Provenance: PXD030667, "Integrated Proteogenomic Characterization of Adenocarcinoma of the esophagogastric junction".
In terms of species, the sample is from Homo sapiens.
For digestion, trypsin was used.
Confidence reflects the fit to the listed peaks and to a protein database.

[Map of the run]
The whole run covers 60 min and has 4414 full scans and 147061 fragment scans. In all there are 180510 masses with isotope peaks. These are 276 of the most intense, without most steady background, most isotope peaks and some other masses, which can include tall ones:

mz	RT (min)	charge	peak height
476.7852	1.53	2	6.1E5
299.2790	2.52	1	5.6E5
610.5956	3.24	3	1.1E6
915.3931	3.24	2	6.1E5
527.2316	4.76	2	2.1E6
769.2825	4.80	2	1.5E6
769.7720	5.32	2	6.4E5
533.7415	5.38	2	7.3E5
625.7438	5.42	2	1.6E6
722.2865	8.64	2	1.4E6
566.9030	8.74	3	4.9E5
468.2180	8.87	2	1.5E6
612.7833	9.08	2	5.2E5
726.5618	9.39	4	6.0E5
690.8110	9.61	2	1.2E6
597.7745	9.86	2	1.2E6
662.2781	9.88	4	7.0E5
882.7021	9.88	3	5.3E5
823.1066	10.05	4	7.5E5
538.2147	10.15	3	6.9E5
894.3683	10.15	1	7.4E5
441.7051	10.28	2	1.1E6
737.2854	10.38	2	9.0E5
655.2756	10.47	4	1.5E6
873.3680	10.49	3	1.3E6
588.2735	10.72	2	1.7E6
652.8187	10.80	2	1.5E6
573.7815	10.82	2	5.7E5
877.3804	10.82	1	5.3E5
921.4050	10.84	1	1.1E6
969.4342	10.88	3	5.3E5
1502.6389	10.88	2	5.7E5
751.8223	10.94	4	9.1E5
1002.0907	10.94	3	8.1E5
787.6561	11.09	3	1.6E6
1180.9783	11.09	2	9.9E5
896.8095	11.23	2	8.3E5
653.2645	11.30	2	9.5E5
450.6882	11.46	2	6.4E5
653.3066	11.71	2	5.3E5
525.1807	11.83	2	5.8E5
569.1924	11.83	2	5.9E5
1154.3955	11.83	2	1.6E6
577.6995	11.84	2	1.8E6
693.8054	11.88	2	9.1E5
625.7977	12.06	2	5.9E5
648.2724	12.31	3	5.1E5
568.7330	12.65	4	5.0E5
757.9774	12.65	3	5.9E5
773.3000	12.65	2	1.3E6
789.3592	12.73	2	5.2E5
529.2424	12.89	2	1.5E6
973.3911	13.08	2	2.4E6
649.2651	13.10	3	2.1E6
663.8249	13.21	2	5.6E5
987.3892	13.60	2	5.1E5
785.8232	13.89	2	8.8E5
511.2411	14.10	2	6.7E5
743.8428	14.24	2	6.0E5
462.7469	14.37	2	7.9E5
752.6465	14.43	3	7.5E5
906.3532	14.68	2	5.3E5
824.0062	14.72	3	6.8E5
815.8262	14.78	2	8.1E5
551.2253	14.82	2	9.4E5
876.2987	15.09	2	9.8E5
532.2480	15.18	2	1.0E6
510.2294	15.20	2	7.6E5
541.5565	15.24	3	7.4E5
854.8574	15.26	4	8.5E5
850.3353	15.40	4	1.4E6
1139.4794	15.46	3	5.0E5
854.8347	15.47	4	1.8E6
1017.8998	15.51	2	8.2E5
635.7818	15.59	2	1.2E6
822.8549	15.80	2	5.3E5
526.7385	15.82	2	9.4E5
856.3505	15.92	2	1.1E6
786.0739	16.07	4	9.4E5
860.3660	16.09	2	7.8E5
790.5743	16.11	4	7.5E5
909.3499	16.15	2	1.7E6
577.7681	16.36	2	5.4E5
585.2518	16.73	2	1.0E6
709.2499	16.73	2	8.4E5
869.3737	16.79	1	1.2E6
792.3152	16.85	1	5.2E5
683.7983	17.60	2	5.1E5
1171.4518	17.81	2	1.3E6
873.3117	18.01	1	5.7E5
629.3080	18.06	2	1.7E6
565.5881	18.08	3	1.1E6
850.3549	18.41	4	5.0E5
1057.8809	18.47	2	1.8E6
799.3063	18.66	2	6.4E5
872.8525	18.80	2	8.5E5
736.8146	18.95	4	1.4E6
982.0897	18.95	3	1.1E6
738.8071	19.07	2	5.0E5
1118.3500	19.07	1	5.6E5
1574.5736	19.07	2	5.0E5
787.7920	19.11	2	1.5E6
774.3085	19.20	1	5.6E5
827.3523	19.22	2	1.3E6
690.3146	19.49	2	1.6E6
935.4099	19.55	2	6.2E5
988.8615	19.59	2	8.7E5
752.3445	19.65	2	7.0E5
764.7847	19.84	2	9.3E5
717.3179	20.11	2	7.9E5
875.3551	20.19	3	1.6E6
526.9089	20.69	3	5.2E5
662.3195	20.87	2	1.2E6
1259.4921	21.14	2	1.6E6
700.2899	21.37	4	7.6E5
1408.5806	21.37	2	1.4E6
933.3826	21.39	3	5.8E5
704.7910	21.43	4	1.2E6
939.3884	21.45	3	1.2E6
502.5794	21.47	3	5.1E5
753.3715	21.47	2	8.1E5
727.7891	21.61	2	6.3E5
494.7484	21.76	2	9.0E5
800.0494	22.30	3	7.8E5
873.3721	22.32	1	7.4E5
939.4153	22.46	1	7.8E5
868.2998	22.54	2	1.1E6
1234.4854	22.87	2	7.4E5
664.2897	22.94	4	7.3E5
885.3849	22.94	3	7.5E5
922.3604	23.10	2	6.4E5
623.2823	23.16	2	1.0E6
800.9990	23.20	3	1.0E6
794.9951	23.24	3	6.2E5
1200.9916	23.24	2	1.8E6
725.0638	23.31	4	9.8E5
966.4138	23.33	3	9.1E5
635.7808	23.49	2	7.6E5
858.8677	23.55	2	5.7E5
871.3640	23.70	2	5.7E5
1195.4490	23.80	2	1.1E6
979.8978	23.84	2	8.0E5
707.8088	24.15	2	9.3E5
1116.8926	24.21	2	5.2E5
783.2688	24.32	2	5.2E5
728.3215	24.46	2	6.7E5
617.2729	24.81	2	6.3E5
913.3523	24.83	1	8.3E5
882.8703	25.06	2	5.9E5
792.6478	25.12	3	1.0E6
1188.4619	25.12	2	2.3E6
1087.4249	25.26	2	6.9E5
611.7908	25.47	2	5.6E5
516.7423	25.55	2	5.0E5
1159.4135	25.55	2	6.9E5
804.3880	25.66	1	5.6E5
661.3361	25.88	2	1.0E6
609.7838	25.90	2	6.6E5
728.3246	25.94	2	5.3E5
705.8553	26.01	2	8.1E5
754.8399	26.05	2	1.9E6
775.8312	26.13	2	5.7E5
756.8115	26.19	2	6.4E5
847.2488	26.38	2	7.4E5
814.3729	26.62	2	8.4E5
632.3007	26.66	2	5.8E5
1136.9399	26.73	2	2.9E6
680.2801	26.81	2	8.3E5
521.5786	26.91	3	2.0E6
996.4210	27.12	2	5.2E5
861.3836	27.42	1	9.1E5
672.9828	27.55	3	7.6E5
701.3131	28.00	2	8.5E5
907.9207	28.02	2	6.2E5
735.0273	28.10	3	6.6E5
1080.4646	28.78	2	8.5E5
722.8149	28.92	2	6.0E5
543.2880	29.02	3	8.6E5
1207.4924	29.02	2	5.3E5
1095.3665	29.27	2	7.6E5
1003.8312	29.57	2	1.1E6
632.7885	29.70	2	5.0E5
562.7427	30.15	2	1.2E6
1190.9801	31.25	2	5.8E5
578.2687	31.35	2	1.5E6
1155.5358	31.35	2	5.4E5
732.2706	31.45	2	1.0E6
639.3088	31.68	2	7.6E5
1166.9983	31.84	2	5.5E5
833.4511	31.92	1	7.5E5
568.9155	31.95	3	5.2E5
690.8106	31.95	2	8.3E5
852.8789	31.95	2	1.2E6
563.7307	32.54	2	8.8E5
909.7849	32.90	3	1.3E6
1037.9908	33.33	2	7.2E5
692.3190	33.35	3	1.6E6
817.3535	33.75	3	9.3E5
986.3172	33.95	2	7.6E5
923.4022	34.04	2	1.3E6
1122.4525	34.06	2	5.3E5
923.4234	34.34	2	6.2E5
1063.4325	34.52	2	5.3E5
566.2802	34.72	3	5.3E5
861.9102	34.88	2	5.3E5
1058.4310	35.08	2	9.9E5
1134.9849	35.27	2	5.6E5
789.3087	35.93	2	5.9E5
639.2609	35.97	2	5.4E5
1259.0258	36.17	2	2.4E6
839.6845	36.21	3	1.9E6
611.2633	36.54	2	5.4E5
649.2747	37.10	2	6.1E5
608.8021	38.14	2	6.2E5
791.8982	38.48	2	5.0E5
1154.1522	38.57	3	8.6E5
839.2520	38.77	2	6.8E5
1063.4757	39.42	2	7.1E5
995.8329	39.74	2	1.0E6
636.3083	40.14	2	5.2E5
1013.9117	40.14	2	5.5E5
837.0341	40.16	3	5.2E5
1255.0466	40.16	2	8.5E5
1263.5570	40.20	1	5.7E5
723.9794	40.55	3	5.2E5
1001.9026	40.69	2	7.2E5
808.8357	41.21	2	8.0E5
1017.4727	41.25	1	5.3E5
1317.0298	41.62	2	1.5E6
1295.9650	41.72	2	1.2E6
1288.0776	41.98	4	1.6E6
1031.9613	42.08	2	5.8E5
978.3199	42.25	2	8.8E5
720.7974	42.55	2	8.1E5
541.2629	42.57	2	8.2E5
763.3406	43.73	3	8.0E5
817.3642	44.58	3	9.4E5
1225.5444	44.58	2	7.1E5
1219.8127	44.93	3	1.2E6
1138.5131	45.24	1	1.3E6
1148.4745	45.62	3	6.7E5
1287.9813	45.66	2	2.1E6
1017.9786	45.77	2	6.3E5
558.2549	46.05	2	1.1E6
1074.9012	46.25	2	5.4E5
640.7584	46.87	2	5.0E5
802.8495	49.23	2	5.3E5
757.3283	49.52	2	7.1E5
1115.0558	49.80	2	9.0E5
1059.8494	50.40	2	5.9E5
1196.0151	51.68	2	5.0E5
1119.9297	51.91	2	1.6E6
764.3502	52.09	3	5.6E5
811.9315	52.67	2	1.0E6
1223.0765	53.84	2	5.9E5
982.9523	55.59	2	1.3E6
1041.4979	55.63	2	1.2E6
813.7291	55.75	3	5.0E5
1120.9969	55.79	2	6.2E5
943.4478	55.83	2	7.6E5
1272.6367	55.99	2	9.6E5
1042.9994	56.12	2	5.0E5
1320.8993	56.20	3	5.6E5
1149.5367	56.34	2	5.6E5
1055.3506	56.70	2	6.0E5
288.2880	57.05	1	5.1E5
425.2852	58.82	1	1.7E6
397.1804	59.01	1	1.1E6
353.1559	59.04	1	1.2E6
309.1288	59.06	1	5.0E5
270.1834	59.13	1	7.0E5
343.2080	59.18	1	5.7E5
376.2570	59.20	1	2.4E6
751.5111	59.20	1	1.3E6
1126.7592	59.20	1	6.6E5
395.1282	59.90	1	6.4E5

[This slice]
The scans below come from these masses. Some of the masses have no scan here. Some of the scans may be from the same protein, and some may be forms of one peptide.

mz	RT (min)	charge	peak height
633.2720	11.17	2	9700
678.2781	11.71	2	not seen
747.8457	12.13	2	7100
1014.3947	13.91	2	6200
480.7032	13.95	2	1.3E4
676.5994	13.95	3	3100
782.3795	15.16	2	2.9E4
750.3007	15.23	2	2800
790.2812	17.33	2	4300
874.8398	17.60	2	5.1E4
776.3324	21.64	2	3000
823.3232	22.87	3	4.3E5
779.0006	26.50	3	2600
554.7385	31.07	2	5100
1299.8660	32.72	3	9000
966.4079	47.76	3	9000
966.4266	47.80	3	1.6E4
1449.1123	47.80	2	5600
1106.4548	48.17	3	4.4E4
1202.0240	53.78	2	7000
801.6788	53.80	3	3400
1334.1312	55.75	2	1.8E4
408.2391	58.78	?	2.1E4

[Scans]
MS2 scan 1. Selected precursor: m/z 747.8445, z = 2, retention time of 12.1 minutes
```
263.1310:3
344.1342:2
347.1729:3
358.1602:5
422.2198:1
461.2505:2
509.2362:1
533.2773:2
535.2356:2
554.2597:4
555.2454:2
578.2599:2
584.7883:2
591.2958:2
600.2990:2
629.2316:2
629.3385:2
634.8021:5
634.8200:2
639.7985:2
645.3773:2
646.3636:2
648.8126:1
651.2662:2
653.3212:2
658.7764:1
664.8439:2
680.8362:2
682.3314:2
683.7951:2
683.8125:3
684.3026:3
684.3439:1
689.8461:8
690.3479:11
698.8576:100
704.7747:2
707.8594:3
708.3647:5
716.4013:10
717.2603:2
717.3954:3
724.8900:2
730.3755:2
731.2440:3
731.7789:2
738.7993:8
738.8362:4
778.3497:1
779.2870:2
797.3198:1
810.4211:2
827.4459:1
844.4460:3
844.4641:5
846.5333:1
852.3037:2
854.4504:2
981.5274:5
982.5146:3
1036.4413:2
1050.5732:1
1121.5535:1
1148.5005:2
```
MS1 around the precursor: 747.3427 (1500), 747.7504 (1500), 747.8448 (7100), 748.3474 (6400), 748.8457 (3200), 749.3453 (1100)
Labelled peaks:
  461.2505 y4
  645.3773 y6
  716.4013 y7
  844.4641 y8
  981.5274 y9
  1148.5005 y10
  683.7951 y12(2+)
  347.1729 b3
  779.2870 b6
  827.4459 y8-17
  591.2958 y11-98(2+)
  634.8200 y12-98(2+)
  698.8576 p-98(2+)
  738.8362 p-18(2+)
  684.3026 y12(2+) M+1
ID: KSMS(+79.97)HQAAIASQR
Match confidence: good
Lower-ranked matches: KS(+79.97)MSHQAAIASQR - speculative
The doubt is over which residue is modified.
Source protein: Vacuolar protein sorting-associated protein 26B (VPS26B, Q4G0F5)

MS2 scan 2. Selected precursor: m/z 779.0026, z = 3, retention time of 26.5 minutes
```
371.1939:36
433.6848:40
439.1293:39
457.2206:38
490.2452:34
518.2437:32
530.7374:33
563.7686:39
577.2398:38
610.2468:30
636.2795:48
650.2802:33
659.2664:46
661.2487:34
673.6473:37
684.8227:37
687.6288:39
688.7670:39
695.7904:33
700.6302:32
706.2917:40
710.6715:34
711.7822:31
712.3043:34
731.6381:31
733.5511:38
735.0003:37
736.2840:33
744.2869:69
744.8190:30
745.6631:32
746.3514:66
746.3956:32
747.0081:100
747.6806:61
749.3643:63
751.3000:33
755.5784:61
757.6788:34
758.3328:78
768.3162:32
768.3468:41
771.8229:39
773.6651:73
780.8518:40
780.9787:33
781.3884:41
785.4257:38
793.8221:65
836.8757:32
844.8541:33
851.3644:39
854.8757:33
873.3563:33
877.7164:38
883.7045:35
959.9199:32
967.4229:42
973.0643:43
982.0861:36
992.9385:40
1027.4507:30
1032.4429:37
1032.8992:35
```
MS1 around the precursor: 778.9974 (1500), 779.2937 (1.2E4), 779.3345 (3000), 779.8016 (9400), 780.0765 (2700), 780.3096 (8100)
Labelled peaks:
  636.2795 y5
  749.3643 y6
  844.8541 y13(2+)
  744.2869 b11(2+)
  793.8221 b12(2+)
ID: AFQYHS(+79.97)KEQQC(+57.02)VIM(+15.99)AENR
Match confidence: tentative
Lower-ranked matches: AFQY(+79.97)HSKEQQC(+57.02)VIM(+15.99)AENR - speculative
The doubt is over which residue is modified.
Source protein: Plasminogen (PLG, P00747) (or a close relative), if the peptide is right

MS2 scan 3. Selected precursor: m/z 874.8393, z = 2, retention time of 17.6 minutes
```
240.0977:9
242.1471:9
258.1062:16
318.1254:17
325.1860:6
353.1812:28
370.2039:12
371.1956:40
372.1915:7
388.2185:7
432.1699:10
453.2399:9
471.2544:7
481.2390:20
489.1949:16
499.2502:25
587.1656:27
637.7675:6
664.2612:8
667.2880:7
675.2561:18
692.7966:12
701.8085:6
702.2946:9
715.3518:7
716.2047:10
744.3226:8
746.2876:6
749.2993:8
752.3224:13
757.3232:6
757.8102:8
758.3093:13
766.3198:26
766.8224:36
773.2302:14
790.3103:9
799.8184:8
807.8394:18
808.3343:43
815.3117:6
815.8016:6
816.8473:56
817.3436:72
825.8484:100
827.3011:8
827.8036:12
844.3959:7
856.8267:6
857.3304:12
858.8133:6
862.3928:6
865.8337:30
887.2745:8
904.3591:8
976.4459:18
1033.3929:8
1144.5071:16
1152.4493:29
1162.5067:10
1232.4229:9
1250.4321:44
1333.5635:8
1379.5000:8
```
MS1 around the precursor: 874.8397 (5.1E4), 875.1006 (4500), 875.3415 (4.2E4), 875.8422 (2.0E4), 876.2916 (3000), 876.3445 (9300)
Labelled peaks:
  587.1656 y5
  716.2047 y6
  773.2302 y7
  887.2745 y8
  1250.4321 y11
  746.2876 y13(2+)
  258.1062 b2
  371.1956 b3
  499.2502 b4
  862.3928 b7
  976.4459 b8
  1162.5067 b10
  1333.5635 b12
  667.2880 b12(2+)
  815.3117 b14(2+)
  318.1254 y3-98
  432.1699 y4-98
  489.1949 y5-98
  675.2561 y7-98
  1152.4493 y11-98
  1232.4229 y11-18
  240.0977 b2-18
  353.1812 b3-18
  481.2390 b4-18
  715.3518 b6-18
  844.3959 b7-18
  1144.5071 b10-18
  701.8085 b13-98(2+)
  766.3198 b14-98(2+)
  471.2544 a4
  825.8484 p-98(2+)
  865.8337 p-18(2+)
  242.1471 internal QL
  370.2039 internal QLQ
  664.2612 internal PHENGE
  766.8224 b14-98(2+) M+1
ID: EQLQPHENGEGNS(+79.97)ET
Match confidence: good
Source protein: Integrin alpha-V (ITGAV, P06756)

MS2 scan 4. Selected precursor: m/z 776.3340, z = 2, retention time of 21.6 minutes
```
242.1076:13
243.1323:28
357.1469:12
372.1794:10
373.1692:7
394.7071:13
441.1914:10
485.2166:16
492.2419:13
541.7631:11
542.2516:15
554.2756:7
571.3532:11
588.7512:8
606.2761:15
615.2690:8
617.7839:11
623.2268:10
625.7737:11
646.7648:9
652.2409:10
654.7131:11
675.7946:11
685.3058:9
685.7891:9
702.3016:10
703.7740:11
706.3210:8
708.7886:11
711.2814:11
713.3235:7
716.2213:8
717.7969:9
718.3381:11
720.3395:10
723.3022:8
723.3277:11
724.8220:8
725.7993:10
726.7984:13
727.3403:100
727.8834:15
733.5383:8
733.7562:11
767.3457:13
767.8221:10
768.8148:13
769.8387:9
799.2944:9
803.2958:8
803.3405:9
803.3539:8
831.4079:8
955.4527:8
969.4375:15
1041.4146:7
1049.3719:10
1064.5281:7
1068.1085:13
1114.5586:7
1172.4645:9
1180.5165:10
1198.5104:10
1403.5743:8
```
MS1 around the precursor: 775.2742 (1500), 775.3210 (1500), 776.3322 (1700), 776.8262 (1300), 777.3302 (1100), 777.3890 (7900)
Labelled peaks:
  615.2690 y5
  702.3016 y6
  803.3539 y7
  243.1323 b2
  372.1794 b3
  485.2166 y9-98(2+)
  541.7631 y10-98(2+)
  606.2761 y11-98(2+)
  711.2814 y12-17(2+)
  554.2756 b5-98
  727.3403 p-98(2+)
  767.8221 p-17(2+)
ID: LEEIS(+79.97)PTSDSHEK
Match confidence: firm
Source protein: Primary cilium assembly protein FAM149B1 (FAM149B1, Q96BN6)

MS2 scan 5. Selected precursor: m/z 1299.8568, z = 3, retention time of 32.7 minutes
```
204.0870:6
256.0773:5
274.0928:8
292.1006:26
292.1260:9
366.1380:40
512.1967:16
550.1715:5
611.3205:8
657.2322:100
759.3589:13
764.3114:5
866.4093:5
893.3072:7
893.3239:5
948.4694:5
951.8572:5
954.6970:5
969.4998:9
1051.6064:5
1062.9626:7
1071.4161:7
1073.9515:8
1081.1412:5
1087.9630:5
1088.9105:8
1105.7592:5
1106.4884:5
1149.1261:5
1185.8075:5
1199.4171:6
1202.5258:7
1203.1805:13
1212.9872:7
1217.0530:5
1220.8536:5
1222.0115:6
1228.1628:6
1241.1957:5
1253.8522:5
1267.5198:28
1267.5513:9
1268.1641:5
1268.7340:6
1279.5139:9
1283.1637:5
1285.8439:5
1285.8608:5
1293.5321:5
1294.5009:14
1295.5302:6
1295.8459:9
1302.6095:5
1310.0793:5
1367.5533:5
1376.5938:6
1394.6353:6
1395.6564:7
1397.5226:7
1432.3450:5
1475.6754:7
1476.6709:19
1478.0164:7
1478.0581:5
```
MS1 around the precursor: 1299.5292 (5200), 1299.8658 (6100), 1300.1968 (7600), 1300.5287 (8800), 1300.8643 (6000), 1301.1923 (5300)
Labelled peaks: none made
ID: unknown

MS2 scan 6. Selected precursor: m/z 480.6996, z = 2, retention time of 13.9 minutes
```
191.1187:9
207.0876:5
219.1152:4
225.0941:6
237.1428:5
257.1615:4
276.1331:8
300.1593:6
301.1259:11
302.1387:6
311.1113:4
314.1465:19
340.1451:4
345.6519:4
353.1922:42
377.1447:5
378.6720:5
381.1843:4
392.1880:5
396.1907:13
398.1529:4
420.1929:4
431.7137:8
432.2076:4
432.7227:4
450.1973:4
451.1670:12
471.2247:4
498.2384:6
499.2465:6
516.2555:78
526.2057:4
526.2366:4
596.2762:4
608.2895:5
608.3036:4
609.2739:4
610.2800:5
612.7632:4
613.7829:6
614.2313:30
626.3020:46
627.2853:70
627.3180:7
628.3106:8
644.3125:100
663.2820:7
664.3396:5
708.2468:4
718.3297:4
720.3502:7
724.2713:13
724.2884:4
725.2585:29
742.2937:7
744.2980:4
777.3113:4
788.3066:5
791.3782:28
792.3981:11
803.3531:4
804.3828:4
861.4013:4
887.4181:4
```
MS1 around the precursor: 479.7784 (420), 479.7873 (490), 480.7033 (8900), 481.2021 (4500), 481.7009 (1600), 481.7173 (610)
Labelled peaks:
  451.1670 y3
  614.2313 y4
  742.2937 y5
  219.1152 b2
  353.1922 y3-98
  516.2555 y4-98
  644.3125 y5-98
  724.2884 y5-18
  725.2585 y5-17
  791.3782 y6-98
  396.1907 y6-98(2+)
  191.1187 a2
  431.7137 p-98(2+)
  276.1331 internal FQ
ID: AFQYHS(+79.97)K
Match confidence: firm
Source protein: Plasminogen (PLG, P00747) (or a close relative)

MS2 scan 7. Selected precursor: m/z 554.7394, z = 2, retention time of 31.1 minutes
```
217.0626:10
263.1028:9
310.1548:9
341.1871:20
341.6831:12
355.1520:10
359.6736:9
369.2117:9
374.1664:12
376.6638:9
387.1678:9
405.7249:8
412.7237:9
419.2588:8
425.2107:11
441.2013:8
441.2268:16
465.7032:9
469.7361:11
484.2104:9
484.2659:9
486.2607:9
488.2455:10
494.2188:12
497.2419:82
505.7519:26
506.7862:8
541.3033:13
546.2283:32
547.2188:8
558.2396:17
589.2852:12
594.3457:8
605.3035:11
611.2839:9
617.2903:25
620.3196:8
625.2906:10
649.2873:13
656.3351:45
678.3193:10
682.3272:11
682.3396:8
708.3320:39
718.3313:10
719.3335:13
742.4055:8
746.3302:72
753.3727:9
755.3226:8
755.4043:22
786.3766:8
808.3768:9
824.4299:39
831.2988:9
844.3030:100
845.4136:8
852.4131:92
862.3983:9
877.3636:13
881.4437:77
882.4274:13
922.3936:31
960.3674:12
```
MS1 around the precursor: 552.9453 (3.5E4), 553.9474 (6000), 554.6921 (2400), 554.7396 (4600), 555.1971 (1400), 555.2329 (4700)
Labelled peaks:
  341.1871 y3
  541.3033 y5
  656.3351 y6
  755.4043 y7
  922.3936 y8
  824.4299 y8-98
  412.7237 y8-98(2+)
  505.7519 p-98(2+)
  546.2283 p-17(2+)
ID: WS(+79.97)VDSIHGK
Match confidence: firm
Source protein: Beta-parvin (PARVB, Q9HBI1)

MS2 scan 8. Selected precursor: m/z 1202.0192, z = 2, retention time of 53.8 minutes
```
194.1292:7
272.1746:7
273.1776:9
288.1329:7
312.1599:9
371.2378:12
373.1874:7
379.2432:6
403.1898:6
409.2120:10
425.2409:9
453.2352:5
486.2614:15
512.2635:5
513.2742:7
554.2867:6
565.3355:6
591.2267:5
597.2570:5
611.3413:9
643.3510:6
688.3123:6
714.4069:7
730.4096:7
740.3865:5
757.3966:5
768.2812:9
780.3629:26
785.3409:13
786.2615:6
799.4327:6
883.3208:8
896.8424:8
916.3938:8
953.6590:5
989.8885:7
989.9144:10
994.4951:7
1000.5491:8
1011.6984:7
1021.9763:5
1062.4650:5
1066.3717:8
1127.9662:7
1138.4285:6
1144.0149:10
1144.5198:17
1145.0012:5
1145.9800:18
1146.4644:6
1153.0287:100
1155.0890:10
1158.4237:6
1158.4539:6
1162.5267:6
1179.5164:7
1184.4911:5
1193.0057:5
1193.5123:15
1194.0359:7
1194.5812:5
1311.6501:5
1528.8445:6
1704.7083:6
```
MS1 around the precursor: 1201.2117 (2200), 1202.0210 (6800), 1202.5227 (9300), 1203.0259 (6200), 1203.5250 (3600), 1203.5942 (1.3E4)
Labelled peaks:
  272.1746 y2
  371.2378 y3
  486.2614 y4
  768.2812 y6
  883.3208 y7
  896.8424 y14(2+)
  989.9144 y16(2+)
  425.2409 b4
  512.2635 b5
  611.3413 b6
  1000.5491 b9
  785.3409 y7-98
  1158.4539 y10-98
  740.3865 b7-18
  1153.0287 p-98(2+)
  1193.0057 p-18(2+)
  1193.5123 p-17(2+)
ID: LPVDSVFNKFEDEDS(+79.97)DDVPR
Match confidence: firm
Source protein: RNA-binding protein 25 (RBM25, P49756)

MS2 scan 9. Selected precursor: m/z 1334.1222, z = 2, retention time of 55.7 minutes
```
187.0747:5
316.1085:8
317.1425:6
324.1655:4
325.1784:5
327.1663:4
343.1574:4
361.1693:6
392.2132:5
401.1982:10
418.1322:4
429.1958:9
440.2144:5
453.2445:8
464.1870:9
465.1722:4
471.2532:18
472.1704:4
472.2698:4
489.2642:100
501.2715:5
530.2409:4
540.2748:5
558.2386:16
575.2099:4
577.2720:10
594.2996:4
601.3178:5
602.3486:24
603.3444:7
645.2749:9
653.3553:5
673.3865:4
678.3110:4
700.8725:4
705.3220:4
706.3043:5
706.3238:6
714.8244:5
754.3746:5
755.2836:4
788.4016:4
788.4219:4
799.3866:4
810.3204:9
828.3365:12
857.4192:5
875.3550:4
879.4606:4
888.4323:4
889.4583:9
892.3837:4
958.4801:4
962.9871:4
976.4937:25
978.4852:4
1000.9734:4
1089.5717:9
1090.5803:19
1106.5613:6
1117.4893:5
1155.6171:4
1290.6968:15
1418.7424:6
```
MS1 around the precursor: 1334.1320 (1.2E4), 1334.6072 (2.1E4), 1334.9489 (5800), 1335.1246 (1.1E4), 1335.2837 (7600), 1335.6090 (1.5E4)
Labelled peaks:
  392.2132 y4
  489.2642 y5
  602.3486 y6
  673.3865 y7
  889.4583 y9
  976.4937 y10
  1089.5717 y11
  429.1958 b4
  558.2386 b5
  645.2749 b6
  471.2532 y5-18
  958.4801 y10-18
  1106.5613 y22-98(2+)
  828.3365 b8-18
  401.1982 a4
  530.2409 a5
  343.1574 internal PSAS
  453.2445 internal PNLQ
ID: LEDAESSNPNLQS(+79.97)LLSTDALPSASK
Match confidence: fair
Lower-ranked matches: LEDAESS(+79.97)NPNLQSLLSTDALPSASK - speculative
The doubt is over which residue is modified.
Source protein: Histone chaperone ASF1A (ASF1A, Q9Y294)

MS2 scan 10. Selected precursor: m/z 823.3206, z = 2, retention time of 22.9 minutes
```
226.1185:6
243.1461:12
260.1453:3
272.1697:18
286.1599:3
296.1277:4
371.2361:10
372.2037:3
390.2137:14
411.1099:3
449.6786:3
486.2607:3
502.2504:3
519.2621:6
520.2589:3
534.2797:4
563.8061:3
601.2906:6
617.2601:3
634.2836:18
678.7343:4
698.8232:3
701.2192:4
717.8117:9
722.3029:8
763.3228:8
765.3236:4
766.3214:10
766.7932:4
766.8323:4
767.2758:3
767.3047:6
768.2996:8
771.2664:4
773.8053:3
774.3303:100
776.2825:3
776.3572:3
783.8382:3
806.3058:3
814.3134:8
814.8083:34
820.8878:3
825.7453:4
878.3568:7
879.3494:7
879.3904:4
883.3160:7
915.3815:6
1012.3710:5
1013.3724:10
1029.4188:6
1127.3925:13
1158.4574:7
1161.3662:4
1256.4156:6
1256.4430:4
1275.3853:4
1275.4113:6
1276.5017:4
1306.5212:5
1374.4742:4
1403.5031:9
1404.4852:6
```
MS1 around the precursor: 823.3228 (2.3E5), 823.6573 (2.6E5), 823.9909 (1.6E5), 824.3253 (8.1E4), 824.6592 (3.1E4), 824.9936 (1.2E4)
Relative to scan 8, the neutral mass is about 757.40 Da lighter. Recurring here: that scan's y2, y3, y4 and y7. Shifted by that mass: that scan's b9 to 243.1461 (b2 here).
Labelled peaks:
  272.1697 y2
  371.2361 y3
  486.2607 y4
  601.2906 y5
  768.2996 y6
  883.3160 y7
  1012.3710 y8
  1127.3925 y9
  1256.4430 y10
  1403.5031 y11
  243.1461 b2
  390.2137 b3
  519.2621 b4
  634.2836 b5
  763.3228 b6
  878.3568 b7
  1275.4113 b10
  1374.4742 b11
  1029.4188 y9-98
  1158.4574 y10-98
  226.1185 b2-17
  372.2037 b3-18
  617.2601 b5-17
  1276.5017 b11-98
  678.7343 b11-18(2+)
  774.3303 p-98(2+)
  814.3134 p-18(2+)
  814.8083 p-17(2+)
ID: NKFEDEDS(+79.97)DDVPR
Match confidence: firm
Source protein: RNA-binding protein 25 (RBM25, P49756)

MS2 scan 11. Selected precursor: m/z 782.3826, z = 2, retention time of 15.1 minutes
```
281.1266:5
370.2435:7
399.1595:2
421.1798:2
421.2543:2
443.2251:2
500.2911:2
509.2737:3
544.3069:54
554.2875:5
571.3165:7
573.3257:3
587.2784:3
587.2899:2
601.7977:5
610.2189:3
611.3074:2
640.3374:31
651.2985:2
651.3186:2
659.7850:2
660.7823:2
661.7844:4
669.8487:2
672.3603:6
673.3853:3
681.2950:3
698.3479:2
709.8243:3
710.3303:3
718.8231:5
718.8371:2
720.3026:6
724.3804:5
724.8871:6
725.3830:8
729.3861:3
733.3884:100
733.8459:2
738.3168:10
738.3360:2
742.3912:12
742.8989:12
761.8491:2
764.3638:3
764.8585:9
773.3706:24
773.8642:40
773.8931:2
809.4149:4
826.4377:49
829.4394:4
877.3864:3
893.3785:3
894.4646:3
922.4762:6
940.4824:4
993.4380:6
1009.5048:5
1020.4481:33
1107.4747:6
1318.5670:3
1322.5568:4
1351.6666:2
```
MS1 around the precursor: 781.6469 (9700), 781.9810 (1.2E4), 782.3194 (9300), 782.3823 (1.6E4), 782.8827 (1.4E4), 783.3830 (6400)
Labelled peaks:
  544.3069 y5
  672.3603 y6
  729.3861 y7
  826.4377 y8
  993.4380 y9
  1107.4747 y10
  1322.5568 y13
  661.7844 y13(2+)
  370.2435 b4
  571.3165 b6
  738.3168 b7
  1020.4481 b10
  1318.5670 b13
  659.7850 b13(2+)
  809.4149 y8-17
  1009.5048 y10-98
  709.8243 y14-17(2+)
  554.2875 b6-17
  640.3374 b7-98
  720.3026 b7-18
  922.4762 b10-98
  733.3884 p-98(2+)
  773.3706 p-18(2+)
  773.8642 p-17(2+)
  710.3303 y14-17(2+) M+1
ID: KLGASNS(+79.97)PGQPNSVK
Match confidence: firm
Source protein: RNA-binding protein 25 (RBM25, P49756)

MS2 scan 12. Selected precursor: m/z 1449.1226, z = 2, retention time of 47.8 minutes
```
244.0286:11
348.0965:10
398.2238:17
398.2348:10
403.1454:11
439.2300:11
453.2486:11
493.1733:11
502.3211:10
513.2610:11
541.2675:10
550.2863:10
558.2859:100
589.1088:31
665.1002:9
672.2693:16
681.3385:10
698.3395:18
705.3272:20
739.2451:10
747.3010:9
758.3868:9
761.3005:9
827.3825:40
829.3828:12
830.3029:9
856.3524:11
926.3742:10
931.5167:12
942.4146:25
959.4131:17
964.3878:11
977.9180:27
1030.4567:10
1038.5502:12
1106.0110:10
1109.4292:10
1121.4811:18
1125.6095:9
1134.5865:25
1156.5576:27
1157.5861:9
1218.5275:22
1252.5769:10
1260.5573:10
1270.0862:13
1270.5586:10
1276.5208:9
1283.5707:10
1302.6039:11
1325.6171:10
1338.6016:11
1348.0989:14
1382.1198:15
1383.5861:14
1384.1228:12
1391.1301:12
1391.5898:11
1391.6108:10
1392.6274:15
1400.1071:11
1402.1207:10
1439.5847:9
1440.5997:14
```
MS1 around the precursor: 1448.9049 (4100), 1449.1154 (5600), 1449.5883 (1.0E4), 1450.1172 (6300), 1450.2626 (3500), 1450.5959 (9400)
Labelled peaks:
  558.2859 y5
  926.3742 y8
  398.2238 b3
  698.3395 b5
  827.3825 b6
  942.4146 b7
  541.2675 y5-17
  1109.4292 y10-17
  977.9180 b16-17(2+)
  1121.4811 b19-98(2+)
  1283.5707 b22-98(2+)
  1400.1071 p-98(2+)
  1440.5997 p-17(2+)
  439.2300 internal NPNL
  453.2486 internal PNLQ
ID: FHINWEDNTEKLEDAES(+79.97)SNPNLQS
Match confidence: tentative
Lower-ranked matches: FHINWEDNT(+79.97)EKLEDAESSNPNLQS - speculative; FHINWEDNTEKLEDAESS(+79.97)NPNLQS - speculative
The doubt is over which residue is modified.
Source protein: Histone chaperone ASF1A (ASF1A, Q9Y294), if the peptide is right

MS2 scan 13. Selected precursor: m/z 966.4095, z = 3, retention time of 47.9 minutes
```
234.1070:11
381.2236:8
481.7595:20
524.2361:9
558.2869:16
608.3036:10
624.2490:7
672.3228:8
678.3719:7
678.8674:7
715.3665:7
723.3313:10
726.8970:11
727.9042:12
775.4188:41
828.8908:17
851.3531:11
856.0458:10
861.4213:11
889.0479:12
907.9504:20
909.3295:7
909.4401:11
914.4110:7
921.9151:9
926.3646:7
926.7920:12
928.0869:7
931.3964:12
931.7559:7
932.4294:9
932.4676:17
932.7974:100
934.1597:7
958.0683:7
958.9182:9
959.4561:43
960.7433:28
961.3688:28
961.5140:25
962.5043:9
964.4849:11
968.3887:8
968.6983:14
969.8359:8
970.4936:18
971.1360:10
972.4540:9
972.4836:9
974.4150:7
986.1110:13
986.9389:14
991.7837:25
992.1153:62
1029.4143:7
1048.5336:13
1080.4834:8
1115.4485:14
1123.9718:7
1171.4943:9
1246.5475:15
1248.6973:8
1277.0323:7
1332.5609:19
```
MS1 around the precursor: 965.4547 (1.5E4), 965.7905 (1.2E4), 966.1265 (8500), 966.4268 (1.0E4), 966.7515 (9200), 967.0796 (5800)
Labelled peaks:
  234.1070 y2
  558.2869 y5
  672.3228 y6
  926.3646 y8
  828.8908 b13(2+)
  921.9151 b15(2+)
  1332.5609 b22(2+)
  909.3295 y8-17
  986.9389 y18-98(2+)
  960.7433 p-17(3+)
ID: FHINWEDNTEKLEDAESS(+79.97)NPNLQS
Match confidence: tentative
Lower-ranked matches: FHINWEDNTEKLEDAES(+79.97)SNPNLQS - speculative
The doubt is over which residue is modified.
Source protein: Histone chaperone ASF1A (ASF1A, Q9Y294), if the peptide is right

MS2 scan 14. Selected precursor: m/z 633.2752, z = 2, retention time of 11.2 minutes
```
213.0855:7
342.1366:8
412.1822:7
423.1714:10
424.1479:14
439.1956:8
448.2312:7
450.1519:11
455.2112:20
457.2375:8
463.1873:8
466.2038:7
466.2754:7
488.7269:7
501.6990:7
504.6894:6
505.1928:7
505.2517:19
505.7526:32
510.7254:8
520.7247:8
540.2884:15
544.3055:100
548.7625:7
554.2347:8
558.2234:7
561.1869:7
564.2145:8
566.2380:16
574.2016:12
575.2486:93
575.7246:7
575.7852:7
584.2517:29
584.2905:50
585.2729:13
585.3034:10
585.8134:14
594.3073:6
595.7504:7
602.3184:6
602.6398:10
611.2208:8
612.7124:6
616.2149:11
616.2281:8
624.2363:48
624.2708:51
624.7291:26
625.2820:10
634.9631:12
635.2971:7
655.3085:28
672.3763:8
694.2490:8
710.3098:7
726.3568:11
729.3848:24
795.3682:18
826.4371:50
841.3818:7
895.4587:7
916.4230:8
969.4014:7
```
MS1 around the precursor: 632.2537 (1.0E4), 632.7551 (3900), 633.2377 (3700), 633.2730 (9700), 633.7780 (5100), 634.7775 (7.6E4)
Compared with scan 11, the neutral mass is about 298.21 Da lighter. The peaks in common include that scan's y5, y7 and y8.
Labelled peaks:
  544.3055 y5
  729.3848 y7
  826.4371 y8
  895.4587 y9-98
  448.2312 y9-98(2+)
  505.2517 y10-98(2+)
  342.1366 b4-98
  439.1956 b5-98
  584.2905 p-98(2+)
  624.2708 p-18(2+)
ID: ASNS(+79.97)PGQPNSVK
Match confidence: firm
Source protein: RNA-binding protein 25 (RBM25, P49756)

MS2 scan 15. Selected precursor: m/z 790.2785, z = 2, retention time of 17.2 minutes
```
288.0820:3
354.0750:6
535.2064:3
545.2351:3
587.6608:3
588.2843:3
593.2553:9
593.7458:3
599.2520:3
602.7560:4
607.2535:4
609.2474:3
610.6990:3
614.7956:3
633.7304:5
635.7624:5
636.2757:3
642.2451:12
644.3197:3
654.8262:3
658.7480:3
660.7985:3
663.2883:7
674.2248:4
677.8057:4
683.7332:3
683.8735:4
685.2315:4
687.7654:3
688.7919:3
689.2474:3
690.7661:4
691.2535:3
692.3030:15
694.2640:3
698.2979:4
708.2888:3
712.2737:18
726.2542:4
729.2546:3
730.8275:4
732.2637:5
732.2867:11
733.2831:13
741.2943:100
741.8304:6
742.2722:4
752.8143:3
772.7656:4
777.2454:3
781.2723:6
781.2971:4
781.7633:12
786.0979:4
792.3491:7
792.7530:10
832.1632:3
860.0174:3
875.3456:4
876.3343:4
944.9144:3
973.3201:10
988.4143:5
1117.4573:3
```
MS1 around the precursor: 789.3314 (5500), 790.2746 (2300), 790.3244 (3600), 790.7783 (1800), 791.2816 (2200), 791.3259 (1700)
Labelled peaks:
  973.3201 y7
  607.2535 b5
  875.3456 y7-98
  988.4143 y8-98
  642.2451 y10-98(2+)
  690.7661 y11-98(2+)
  741.2943 p-98(2+)
  781.2723 p-18(2+)
  781.7633 p-17(2+)
ID: TPS(+79.97)QLS(+79.97)DNNC(+57.02)RQ
Match confidence: good
Lower-ranked matches: T(+79.97)PSQLS(+79.97)DNNC(+57.02)RQ - speculative
The doubt is over which residue is modified.
Source protein: Vacuolar protein sorting-associated protein 26B (VPS26B, Q4G0F5)

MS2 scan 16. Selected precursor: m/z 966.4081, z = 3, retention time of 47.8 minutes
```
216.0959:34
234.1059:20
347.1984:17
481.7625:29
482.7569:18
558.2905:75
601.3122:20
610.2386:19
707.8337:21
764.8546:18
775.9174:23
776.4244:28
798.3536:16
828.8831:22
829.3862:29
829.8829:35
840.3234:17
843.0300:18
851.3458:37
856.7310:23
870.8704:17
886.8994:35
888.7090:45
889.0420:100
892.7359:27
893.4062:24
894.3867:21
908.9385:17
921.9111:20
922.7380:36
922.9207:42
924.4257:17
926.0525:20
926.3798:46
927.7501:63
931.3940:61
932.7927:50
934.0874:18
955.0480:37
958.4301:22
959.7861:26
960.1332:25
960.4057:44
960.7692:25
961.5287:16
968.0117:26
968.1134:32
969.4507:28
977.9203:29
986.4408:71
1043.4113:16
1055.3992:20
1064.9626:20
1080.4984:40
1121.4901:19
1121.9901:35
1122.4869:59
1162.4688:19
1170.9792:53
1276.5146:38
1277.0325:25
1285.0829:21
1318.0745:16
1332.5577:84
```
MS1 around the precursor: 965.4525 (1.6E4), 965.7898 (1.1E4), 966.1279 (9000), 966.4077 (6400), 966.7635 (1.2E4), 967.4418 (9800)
Labelled peaks:
  234.1059 y2
  347.1984 y3
  558.2905 y5
  926.3798 y8
  1055.3992 y9
  870.8704 y15(2+)
  707.8337 b11(2+)
  828.8831 b13(2+)
  921.9111 b15(2+)
  986.4408 b16(2+)
  1332.5577 b22(2+)
  216.0959 y2-18
  977.9203 b16-17(2+)
  1121.4901 b19-98(2+)
  960.4057 p-18(3+)
  829.3862 b13(2+) M+1
  829.8829 b13(2+) M+2
  1121.9901 b19-98(2+) M+1
  1122.4869 b19-98(2+) M+2
ID: FHINWEDNTEKLEDAESS(+79.97)NPNLQS
Match confidence: speculative
Lower-ranked matches: FHINWEDNTEKLEDAES(+79.97)SNPNLQS - speculative
The doubt is over which residue is modified.
Source protein: Histone chaperone ASF1A (ASF1A, Q9Y294), if the peptide is right

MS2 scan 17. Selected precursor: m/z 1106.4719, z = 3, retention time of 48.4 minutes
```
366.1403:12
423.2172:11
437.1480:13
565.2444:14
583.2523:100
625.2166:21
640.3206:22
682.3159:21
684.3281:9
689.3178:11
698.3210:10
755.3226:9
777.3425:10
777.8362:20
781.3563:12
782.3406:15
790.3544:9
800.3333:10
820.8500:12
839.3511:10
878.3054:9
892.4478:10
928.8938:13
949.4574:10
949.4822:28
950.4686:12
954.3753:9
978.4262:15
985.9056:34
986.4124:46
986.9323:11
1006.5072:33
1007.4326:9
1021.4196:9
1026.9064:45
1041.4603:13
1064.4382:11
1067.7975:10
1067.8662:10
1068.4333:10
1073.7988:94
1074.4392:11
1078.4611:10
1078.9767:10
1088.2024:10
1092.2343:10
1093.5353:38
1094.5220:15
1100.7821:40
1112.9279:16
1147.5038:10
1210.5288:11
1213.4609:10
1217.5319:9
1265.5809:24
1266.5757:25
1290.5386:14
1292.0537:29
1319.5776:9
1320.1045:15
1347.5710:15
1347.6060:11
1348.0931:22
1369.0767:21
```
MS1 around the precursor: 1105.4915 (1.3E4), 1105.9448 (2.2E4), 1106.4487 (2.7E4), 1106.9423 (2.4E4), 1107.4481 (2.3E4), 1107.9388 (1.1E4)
Labelled peaks:
  423.2172 y3
  583.2523 y4
  682.3159 y5
  892.4478 y7
  949.4822 y8
  1006.5072 y9
  1093.5353 y10
  1265.5809 y12
  777.3425 y14(2+)
  820.8500 y15(2+)
  928.8938 y17(2+)
  985.9056 y19(2+)
  1021.4196 y20(2+)
  1210.5288 y24(2+)
  1290.5386 y25(2+)
  625.2166 b5
  1347.5710 b12
  839.3511 b16(2+)
  1026.9064 b19(2+)
  1112.9279 b21(2+)
  1213.4609 b24(2+)
  565.2444 y4-18
  640.3206 b6-98
  790.3544 b16-98(2+)
  954.3753 b18-17(2+)
  1319.5776 a12
  1073.7988 p-98(3+)
  1100.7821 p-17(3+)
  437.1480 internal C(+57.02)FE
  986.4124 y19(2+) M+1
  1266.5757 y12 M+1
ID: VQS(+79.97)TELC(+57.02)AGHLAGGTDSC(+57.02)QGDSGGPLVC(+57.02)FEK
Match confidence: fair
Lower-ranked matches: VQST(+79.97)ELC(+57.02)AGHLAGGTDSC(+57.02)QGDSGGPLVC(+57.02)FEK - speculative
The doubt is over which residue is modified.
Source protein: Plasminogen (PLG, P00747)

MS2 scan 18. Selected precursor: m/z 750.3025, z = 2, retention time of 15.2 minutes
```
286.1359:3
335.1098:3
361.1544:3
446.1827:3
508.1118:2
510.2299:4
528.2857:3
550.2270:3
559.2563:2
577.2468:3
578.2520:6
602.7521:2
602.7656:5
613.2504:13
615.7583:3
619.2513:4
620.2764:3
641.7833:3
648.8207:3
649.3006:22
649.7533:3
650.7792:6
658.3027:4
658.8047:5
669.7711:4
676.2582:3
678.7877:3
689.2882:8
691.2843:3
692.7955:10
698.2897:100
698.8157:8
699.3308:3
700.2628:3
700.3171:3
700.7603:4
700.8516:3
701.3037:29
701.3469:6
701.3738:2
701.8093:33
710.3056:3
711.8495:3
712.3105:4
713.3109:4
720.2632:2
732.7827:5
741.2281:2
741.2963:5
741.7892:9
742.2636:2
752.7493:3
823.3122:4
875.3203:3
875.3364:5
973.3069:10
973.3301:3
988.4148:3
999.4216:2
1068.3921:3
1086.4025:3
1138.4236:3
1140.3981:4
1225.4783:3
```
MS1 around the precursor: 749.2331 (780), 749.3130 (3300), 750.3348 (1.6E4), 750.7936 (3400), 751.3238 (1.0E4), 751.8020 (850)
Labelled peaks:
  577.2468 y4
  691.2843 y5
  973.3301 y7
  1086.4025 y8
  286.1359 b3
  446.1827 y3-17
  875.3364 y7-98
  988.4148 y8-98
  1068.3921 y8-18
  650.7792 y11-98(2+)
  676.2582 b6-18
  701.3037 p-98(2+)
  741.2963 p-18(2+)
  741.7892 p-17(2+)
  701.8093 p-98(2+) M+1
ID: TPSQLS(+79.97)DNNC(+57.02)RQ
Match confidence: firm
Source protein: Vacuolar protein sorting-associated protein 26B (VPS26B, Q4G0F5)

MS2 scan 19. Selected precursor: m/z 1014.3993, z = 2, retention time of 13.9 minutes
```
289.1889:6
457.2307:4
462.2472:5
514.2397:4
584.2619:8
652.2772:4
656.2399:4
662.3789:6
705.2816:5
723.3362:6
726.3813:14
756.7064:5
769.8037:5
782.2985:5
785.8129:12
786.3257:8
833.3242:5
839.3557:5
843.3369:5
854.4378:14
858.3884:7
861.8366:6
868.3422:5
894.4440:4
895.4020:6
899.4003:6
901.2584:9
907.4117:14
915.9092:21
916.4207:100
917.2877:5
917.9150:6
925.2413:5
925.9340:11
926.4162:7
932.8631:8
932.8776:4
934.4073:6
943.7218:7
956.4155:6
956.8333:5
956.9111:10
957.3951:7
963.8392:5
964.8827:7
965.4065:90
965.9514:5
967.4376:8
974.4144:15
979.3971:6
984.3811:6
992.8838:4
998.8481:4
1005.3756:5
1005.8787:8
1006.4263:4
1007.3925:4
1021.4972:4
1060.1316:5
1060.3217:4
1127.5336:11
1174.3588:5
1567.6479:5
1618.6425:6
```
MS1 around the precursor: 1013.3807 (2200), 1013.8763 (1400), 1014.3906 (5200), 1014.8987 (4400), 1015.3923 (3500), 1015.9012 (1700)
Labelled peaks:
  726.3813 y8
  854.4378 y10
  1127.5336 y13
  1567.6479 y17
  901.2584 b7
  1174.3588 b10
  965.4065 p-98(2+)
  1005.3756 p-18(2+)
  1005.8787 p-17(2+)
ID: RHS(+79.97)S(+79.97)TGDSADAGPPAAGSAR
Match confidence: speculative
Lower-ranked matches: RHSS(+79.97)T(+79.97)GDSADAGPPAAGSAR - speculative; RHS(+79.97)ST(+79.97)GDSADAGPPAAGSAR - speculative
The doubt is over which residue is modified.
Source protein: Capping protein-inhibiting regulator of actin dynamics (CRACD, Q6ZU35), if the peptide is right

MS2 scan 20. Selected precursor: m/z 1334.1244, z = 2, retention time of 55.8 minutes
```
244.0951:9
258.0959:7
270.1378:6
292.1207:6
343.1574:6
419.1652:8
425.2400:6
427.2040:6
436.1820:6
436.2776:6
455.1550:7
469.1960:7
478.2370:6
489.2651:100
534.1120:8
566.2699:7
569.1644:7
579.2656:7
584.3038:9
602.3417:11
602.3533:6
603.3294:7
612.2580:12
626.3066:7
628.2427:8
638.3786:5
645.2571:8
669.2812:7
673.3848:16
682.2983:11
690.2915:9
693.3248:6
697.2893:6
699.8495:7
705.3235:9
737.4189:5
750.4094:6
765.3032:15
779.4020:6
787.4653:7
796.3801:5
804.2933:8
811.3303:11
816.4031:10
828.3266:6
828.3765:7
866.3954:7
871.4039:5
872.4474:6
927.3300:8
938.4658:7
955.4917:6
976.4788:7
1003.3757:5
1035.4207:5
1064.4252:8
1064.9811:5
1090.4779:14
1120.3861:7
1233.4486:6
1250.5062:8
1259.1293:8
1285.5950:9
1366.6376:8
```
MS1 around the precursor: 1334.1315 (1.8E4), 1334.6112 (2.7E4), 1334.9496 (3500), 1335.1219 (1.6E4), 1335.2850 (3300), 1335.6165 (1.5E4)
Labelled peaks:
  489.2651 y5
  602.3533 y6
  673.3848 y7
  976.4788 y10
  872.4474 y9-17
  828.3266 b8-18
ID: LEDAESSNPNLQS(+79.97)LLSTDALPSASK
Match confidence: speculative
Lower-ranked matches: LEDAESSNPNLQSLLS(+79.97)TDALPSASK - speculative; LEDAESS(+79.97)NPNLQSLLSTDALPSASK - speculative
The doubt is over which residue is modified.
Source protein: Histone chaperone ASF1A (ASF1A, Q9Y294), if the peptide is right

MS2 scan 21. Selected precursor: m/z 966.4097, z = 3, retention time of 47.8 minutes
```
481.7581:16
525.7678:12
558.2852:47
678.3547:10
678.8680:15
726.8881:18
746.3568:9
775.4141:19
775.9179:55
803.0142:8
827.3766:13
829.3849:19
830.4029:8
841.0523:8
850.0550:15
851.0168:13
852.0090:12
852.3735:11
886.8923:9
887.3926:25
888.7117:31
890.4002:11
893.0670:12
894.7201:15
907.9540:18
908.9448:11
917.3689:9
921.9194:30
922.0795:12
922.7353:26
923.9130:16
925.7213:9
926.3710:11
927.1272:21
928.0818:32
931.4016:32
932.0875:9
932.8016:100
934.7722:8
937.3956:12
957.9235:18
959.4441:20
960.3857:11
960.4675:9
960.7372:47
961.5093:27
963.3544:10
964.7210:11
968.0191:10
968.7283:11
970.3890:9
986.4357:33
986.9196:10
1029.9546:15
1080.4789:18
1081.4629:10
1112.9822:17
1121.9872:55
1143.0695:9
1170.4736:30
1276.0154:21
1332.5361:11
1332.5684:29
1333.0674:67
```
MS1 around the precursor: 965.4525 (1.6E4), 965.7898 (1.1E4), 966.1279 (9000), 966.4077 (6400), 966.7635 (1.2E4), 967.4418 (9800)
Labelled peaks:
  558.2852 y5
  926.3710 y8
  827.3766 b6
  921.9194 b15(2+)
  986.4357 b16(2+)
  1029.9546 b17(2+)
  1170.4736 b19(2+)
  1276.0154 b21(2+)
  1332.5684 b22(2+)
  960.7372 p-17(3+)
  1333.0674 b22(2+) M+1
ID: FHINWEDNTEKLEDAESS(+79.97)NPNLQS
Match confidence: fair
Lower-ranked matches: FHINWEDNTEKLEDAES(+79.97)SNPNLQS - speculative
The doubt is over which residue is modified.
Source protein: Histone chaperone ASF1A (ASF1A, Q9Y294)

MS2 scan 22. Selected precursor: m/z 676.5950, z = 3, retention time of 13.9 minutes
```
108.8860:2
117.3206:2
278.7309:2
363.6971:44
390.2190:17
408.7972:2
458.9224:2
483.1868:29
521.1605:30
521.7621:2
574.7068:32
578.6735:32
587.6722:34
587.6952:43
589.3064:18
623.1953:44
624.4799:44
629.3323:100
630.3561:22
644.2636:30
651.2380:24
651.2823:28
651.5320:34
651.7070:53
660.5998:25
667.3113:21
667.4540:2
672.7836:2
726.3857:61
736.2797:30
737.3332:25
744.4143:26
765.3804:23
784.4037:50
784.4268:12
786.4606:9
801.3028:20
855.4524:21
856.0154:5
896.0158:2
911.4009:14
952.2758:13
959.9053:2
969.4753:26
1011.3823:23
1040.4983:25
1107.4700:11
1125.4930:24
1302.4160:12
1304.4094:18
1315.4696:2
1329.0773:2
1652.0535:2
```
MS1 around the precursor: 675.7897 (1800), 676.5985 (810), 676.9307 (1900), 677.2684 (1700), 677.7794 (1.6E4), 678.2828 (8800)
Labelled peaks:
  629.3323 y7
  726.3857 y8
  363.6971 y8(2+)
  969.4753 y11
  1040.4983 y12
  587.6722 b10(2+)
  623.1953 b11(2+)
  1302.4160 b12
  651.7070 b12(2+)
  521.1605 b9-18(2+)
  578.6735 b10-18(2+)
  651.2380 b13-98(2+)
ID: RHS(+79.97)S(+79.97)TGDSADAGPPAAGSAR
Match confidence: speculative
Lower-ranked matches: RHS(+79.97)STGDS(+79.97)ADAGPPAAGSAR - speculative; RHSS(+79.97)TGDS(+79.97)ADAGPPAAGSAR - speculative; RHS(+79.97)ST(+79.97)GDSADAGPPAAGSAR - speculative
The doubt is over which residue is modified.
Source protein: Capping protein-inhibiting regulator of actin dynamics (CRACD, Q6ZU35), if the peptide is right

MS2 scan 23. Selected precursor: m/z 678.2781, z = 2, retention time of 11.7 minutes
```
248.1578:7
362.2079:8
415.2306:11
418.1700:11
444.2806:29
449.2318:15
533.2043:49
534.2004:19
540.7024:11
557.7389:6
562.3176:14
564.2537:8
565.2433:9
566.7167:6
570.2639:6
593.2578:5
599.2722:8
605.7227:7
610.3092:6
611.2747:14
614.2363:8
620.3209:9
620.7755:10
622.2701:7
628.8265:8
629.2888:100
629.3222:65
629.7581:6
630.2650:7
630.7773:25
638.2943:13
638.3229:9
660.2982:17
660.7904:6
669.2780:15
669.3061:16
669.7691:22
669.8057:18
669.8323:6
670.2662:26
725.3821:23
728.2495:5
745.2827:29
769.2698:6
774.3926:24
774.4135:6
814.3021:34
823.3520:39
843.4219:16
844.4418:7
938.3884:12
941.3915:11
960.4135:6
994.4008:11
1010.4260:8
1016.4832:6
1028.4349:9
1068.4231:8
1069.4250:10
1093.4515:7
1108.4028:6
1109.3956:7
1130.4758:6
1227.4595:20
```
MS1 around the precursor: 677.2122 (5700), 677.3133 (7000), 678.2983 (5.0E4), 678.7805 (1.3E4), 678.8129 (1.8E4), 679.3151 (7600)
Labelled peaks:
  248.1578 y2
  444.2806 y4
  611.2747 y5
  823.3520 y7
  938.3884 y8
  1227.4595 y10
  614.2363 y10(2+)
  418.1700 b3
  533.2043 b4
  630.2650 b5
  745.2827 b6
  1108.4028 b9
  593.2578 y5-18
  725.3821 y7-98
  565.2433 y10-98(2+)
  605.7227 y10-17(2+)
  728.2495 b6-17
  814.3021 b7-98
  1010.4260 b9-98
  629.2888 p-98(2+)
  669.2780 p-18(2+)
  669.7691 p-17(2+)
  670.2662 p-17(2+) M+1
ID: KC(+57.02)EDPDS(+79.97)PVTK
Match confidence: firm
Source protein: tRNA-specific adenosine deaminase 1 (ADAT1, Q9BUB4)

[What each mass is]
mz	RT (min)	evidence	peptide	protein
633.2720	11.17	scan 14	ASNS(+79.97)PGQPNSVK	RBM25
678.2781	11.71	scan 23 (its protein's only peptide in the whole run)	KC(+57.02)EDPDS(+79.97)PVTK	ADAT1 (rests on one peptide)
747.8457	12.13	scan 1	KSMS(+79.97)HQAAIASQR (site uncertain)	VPS26B
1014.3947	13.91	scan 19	RHS(+79.97)S(+79.97)TGDSADAGPPAAGSAR (only a guess)	CRACD, if the peptide is right
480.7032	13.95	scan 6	AFQYHS(+79.97)K	PLG (or a close relative)
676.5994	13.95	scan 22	RHS(+79.97)S(+79.97)TGDSADAGPPAAGSAR (only a guess)	CRACD, if the peptide is right
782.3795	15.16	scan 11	KLGASNS(+79.97)PGQPNSVK	RBM25
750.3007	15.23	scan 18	TPSQLS(+79.97)DNNC(+57.02)RQ	VPS26B
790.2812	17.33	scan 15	TPS(+79.97)QLS(+79.97)DNNC(+57.02)RQ (site uncertain)	VPS26B
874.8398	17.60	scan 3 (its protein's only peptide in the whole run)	EQLQPHENGEGNS(+79.97)ET	ITGAV (rests on one peptide)
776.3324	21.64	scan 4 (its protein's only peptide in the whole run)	LEEIS(+79.97)PTSDSHEK	FAM149B1 (rests on one peptide)
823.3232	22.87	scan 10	NKFEDEDS(+79.97)DDVPR	RBM25
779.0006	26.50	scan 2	AFQYHS(+79.97)KEQQC(+57.02)VIM(+15.99)AENR (only a guess)	PLG (or a close relative), if the peptide is right
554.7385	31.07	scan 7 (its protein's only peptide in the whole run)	WS(+79.97)VDSIHGK	PARVB (rests on one peptide)
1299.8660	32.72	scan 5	unassigned	-
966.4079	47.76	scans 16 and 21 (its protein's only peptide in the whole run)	FHINWEDNTEKLEDAESS(+79.97)NPNLQS (site uncertain)	ASF1A (rests on one peptide)
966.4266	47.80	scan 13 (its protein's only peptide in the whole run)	FHINWEDNTEKLEDAESS(+79.97)NPNLQS (only a guess)	ASF1A, if the peptide is right (rests on one peptide)
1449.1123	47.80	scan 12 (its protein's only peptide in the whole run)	FHINWEDNTEKLEDAES(+79.97)SNPNLQS (only a guess)	ASF1A, if the peptide is right (rests on one peptide)
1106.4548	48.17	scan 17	VQS(+79.97)TELC(+57.02)AGHLAGGTDSC(+57.02)QGDSGGPLVC(+57.02)FEK (site uncertain)	PLG
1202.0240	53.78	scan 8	LPVDSVFNKFEDEDS(+79.97)DDVPR	RBM25
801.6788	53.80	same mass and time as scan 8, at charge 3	LPVDSVFNKFEDEDS(+79.97)DDVPR	RBM25
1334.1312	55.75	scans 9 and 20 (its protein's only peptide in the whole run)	LEDAESSNPNLQS(+79.97)LLSTDALPSASK (site uncertain)	ASF1A (rests on one peptide)
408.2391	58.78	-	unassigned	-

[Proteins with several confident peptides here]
- Scans 1, 15 and 18: 2 peptides of Vacuolar protein sorting-associated protein 26B (VPS26B, Q4G0F5). These scans cover residues 301-313 and 325-336 of its 336 residues.
- Scans 6 and 17: 2 peptides of Plasminogen (PLG, P00747). These scans cover residues 63-69 and 739-769 of its 810 residues. 1 of the peptides could also come from a close relative. Scan 2 may belong here too.
- Scans 8, 10, 11 and 14: 4 peptides of RNA-binding protein 25 (RBM25, P49756). These scans cover residues 671-685 and 689-708 of its 843 residues.
- Scans 9 and 21: 2 peptides of Histone chaperone ASF1A (ASF1A, Q9Y294). These scans cover residues 149-184 of its 204 residues. Scans 12, 13, 16 and 20 may belong here too.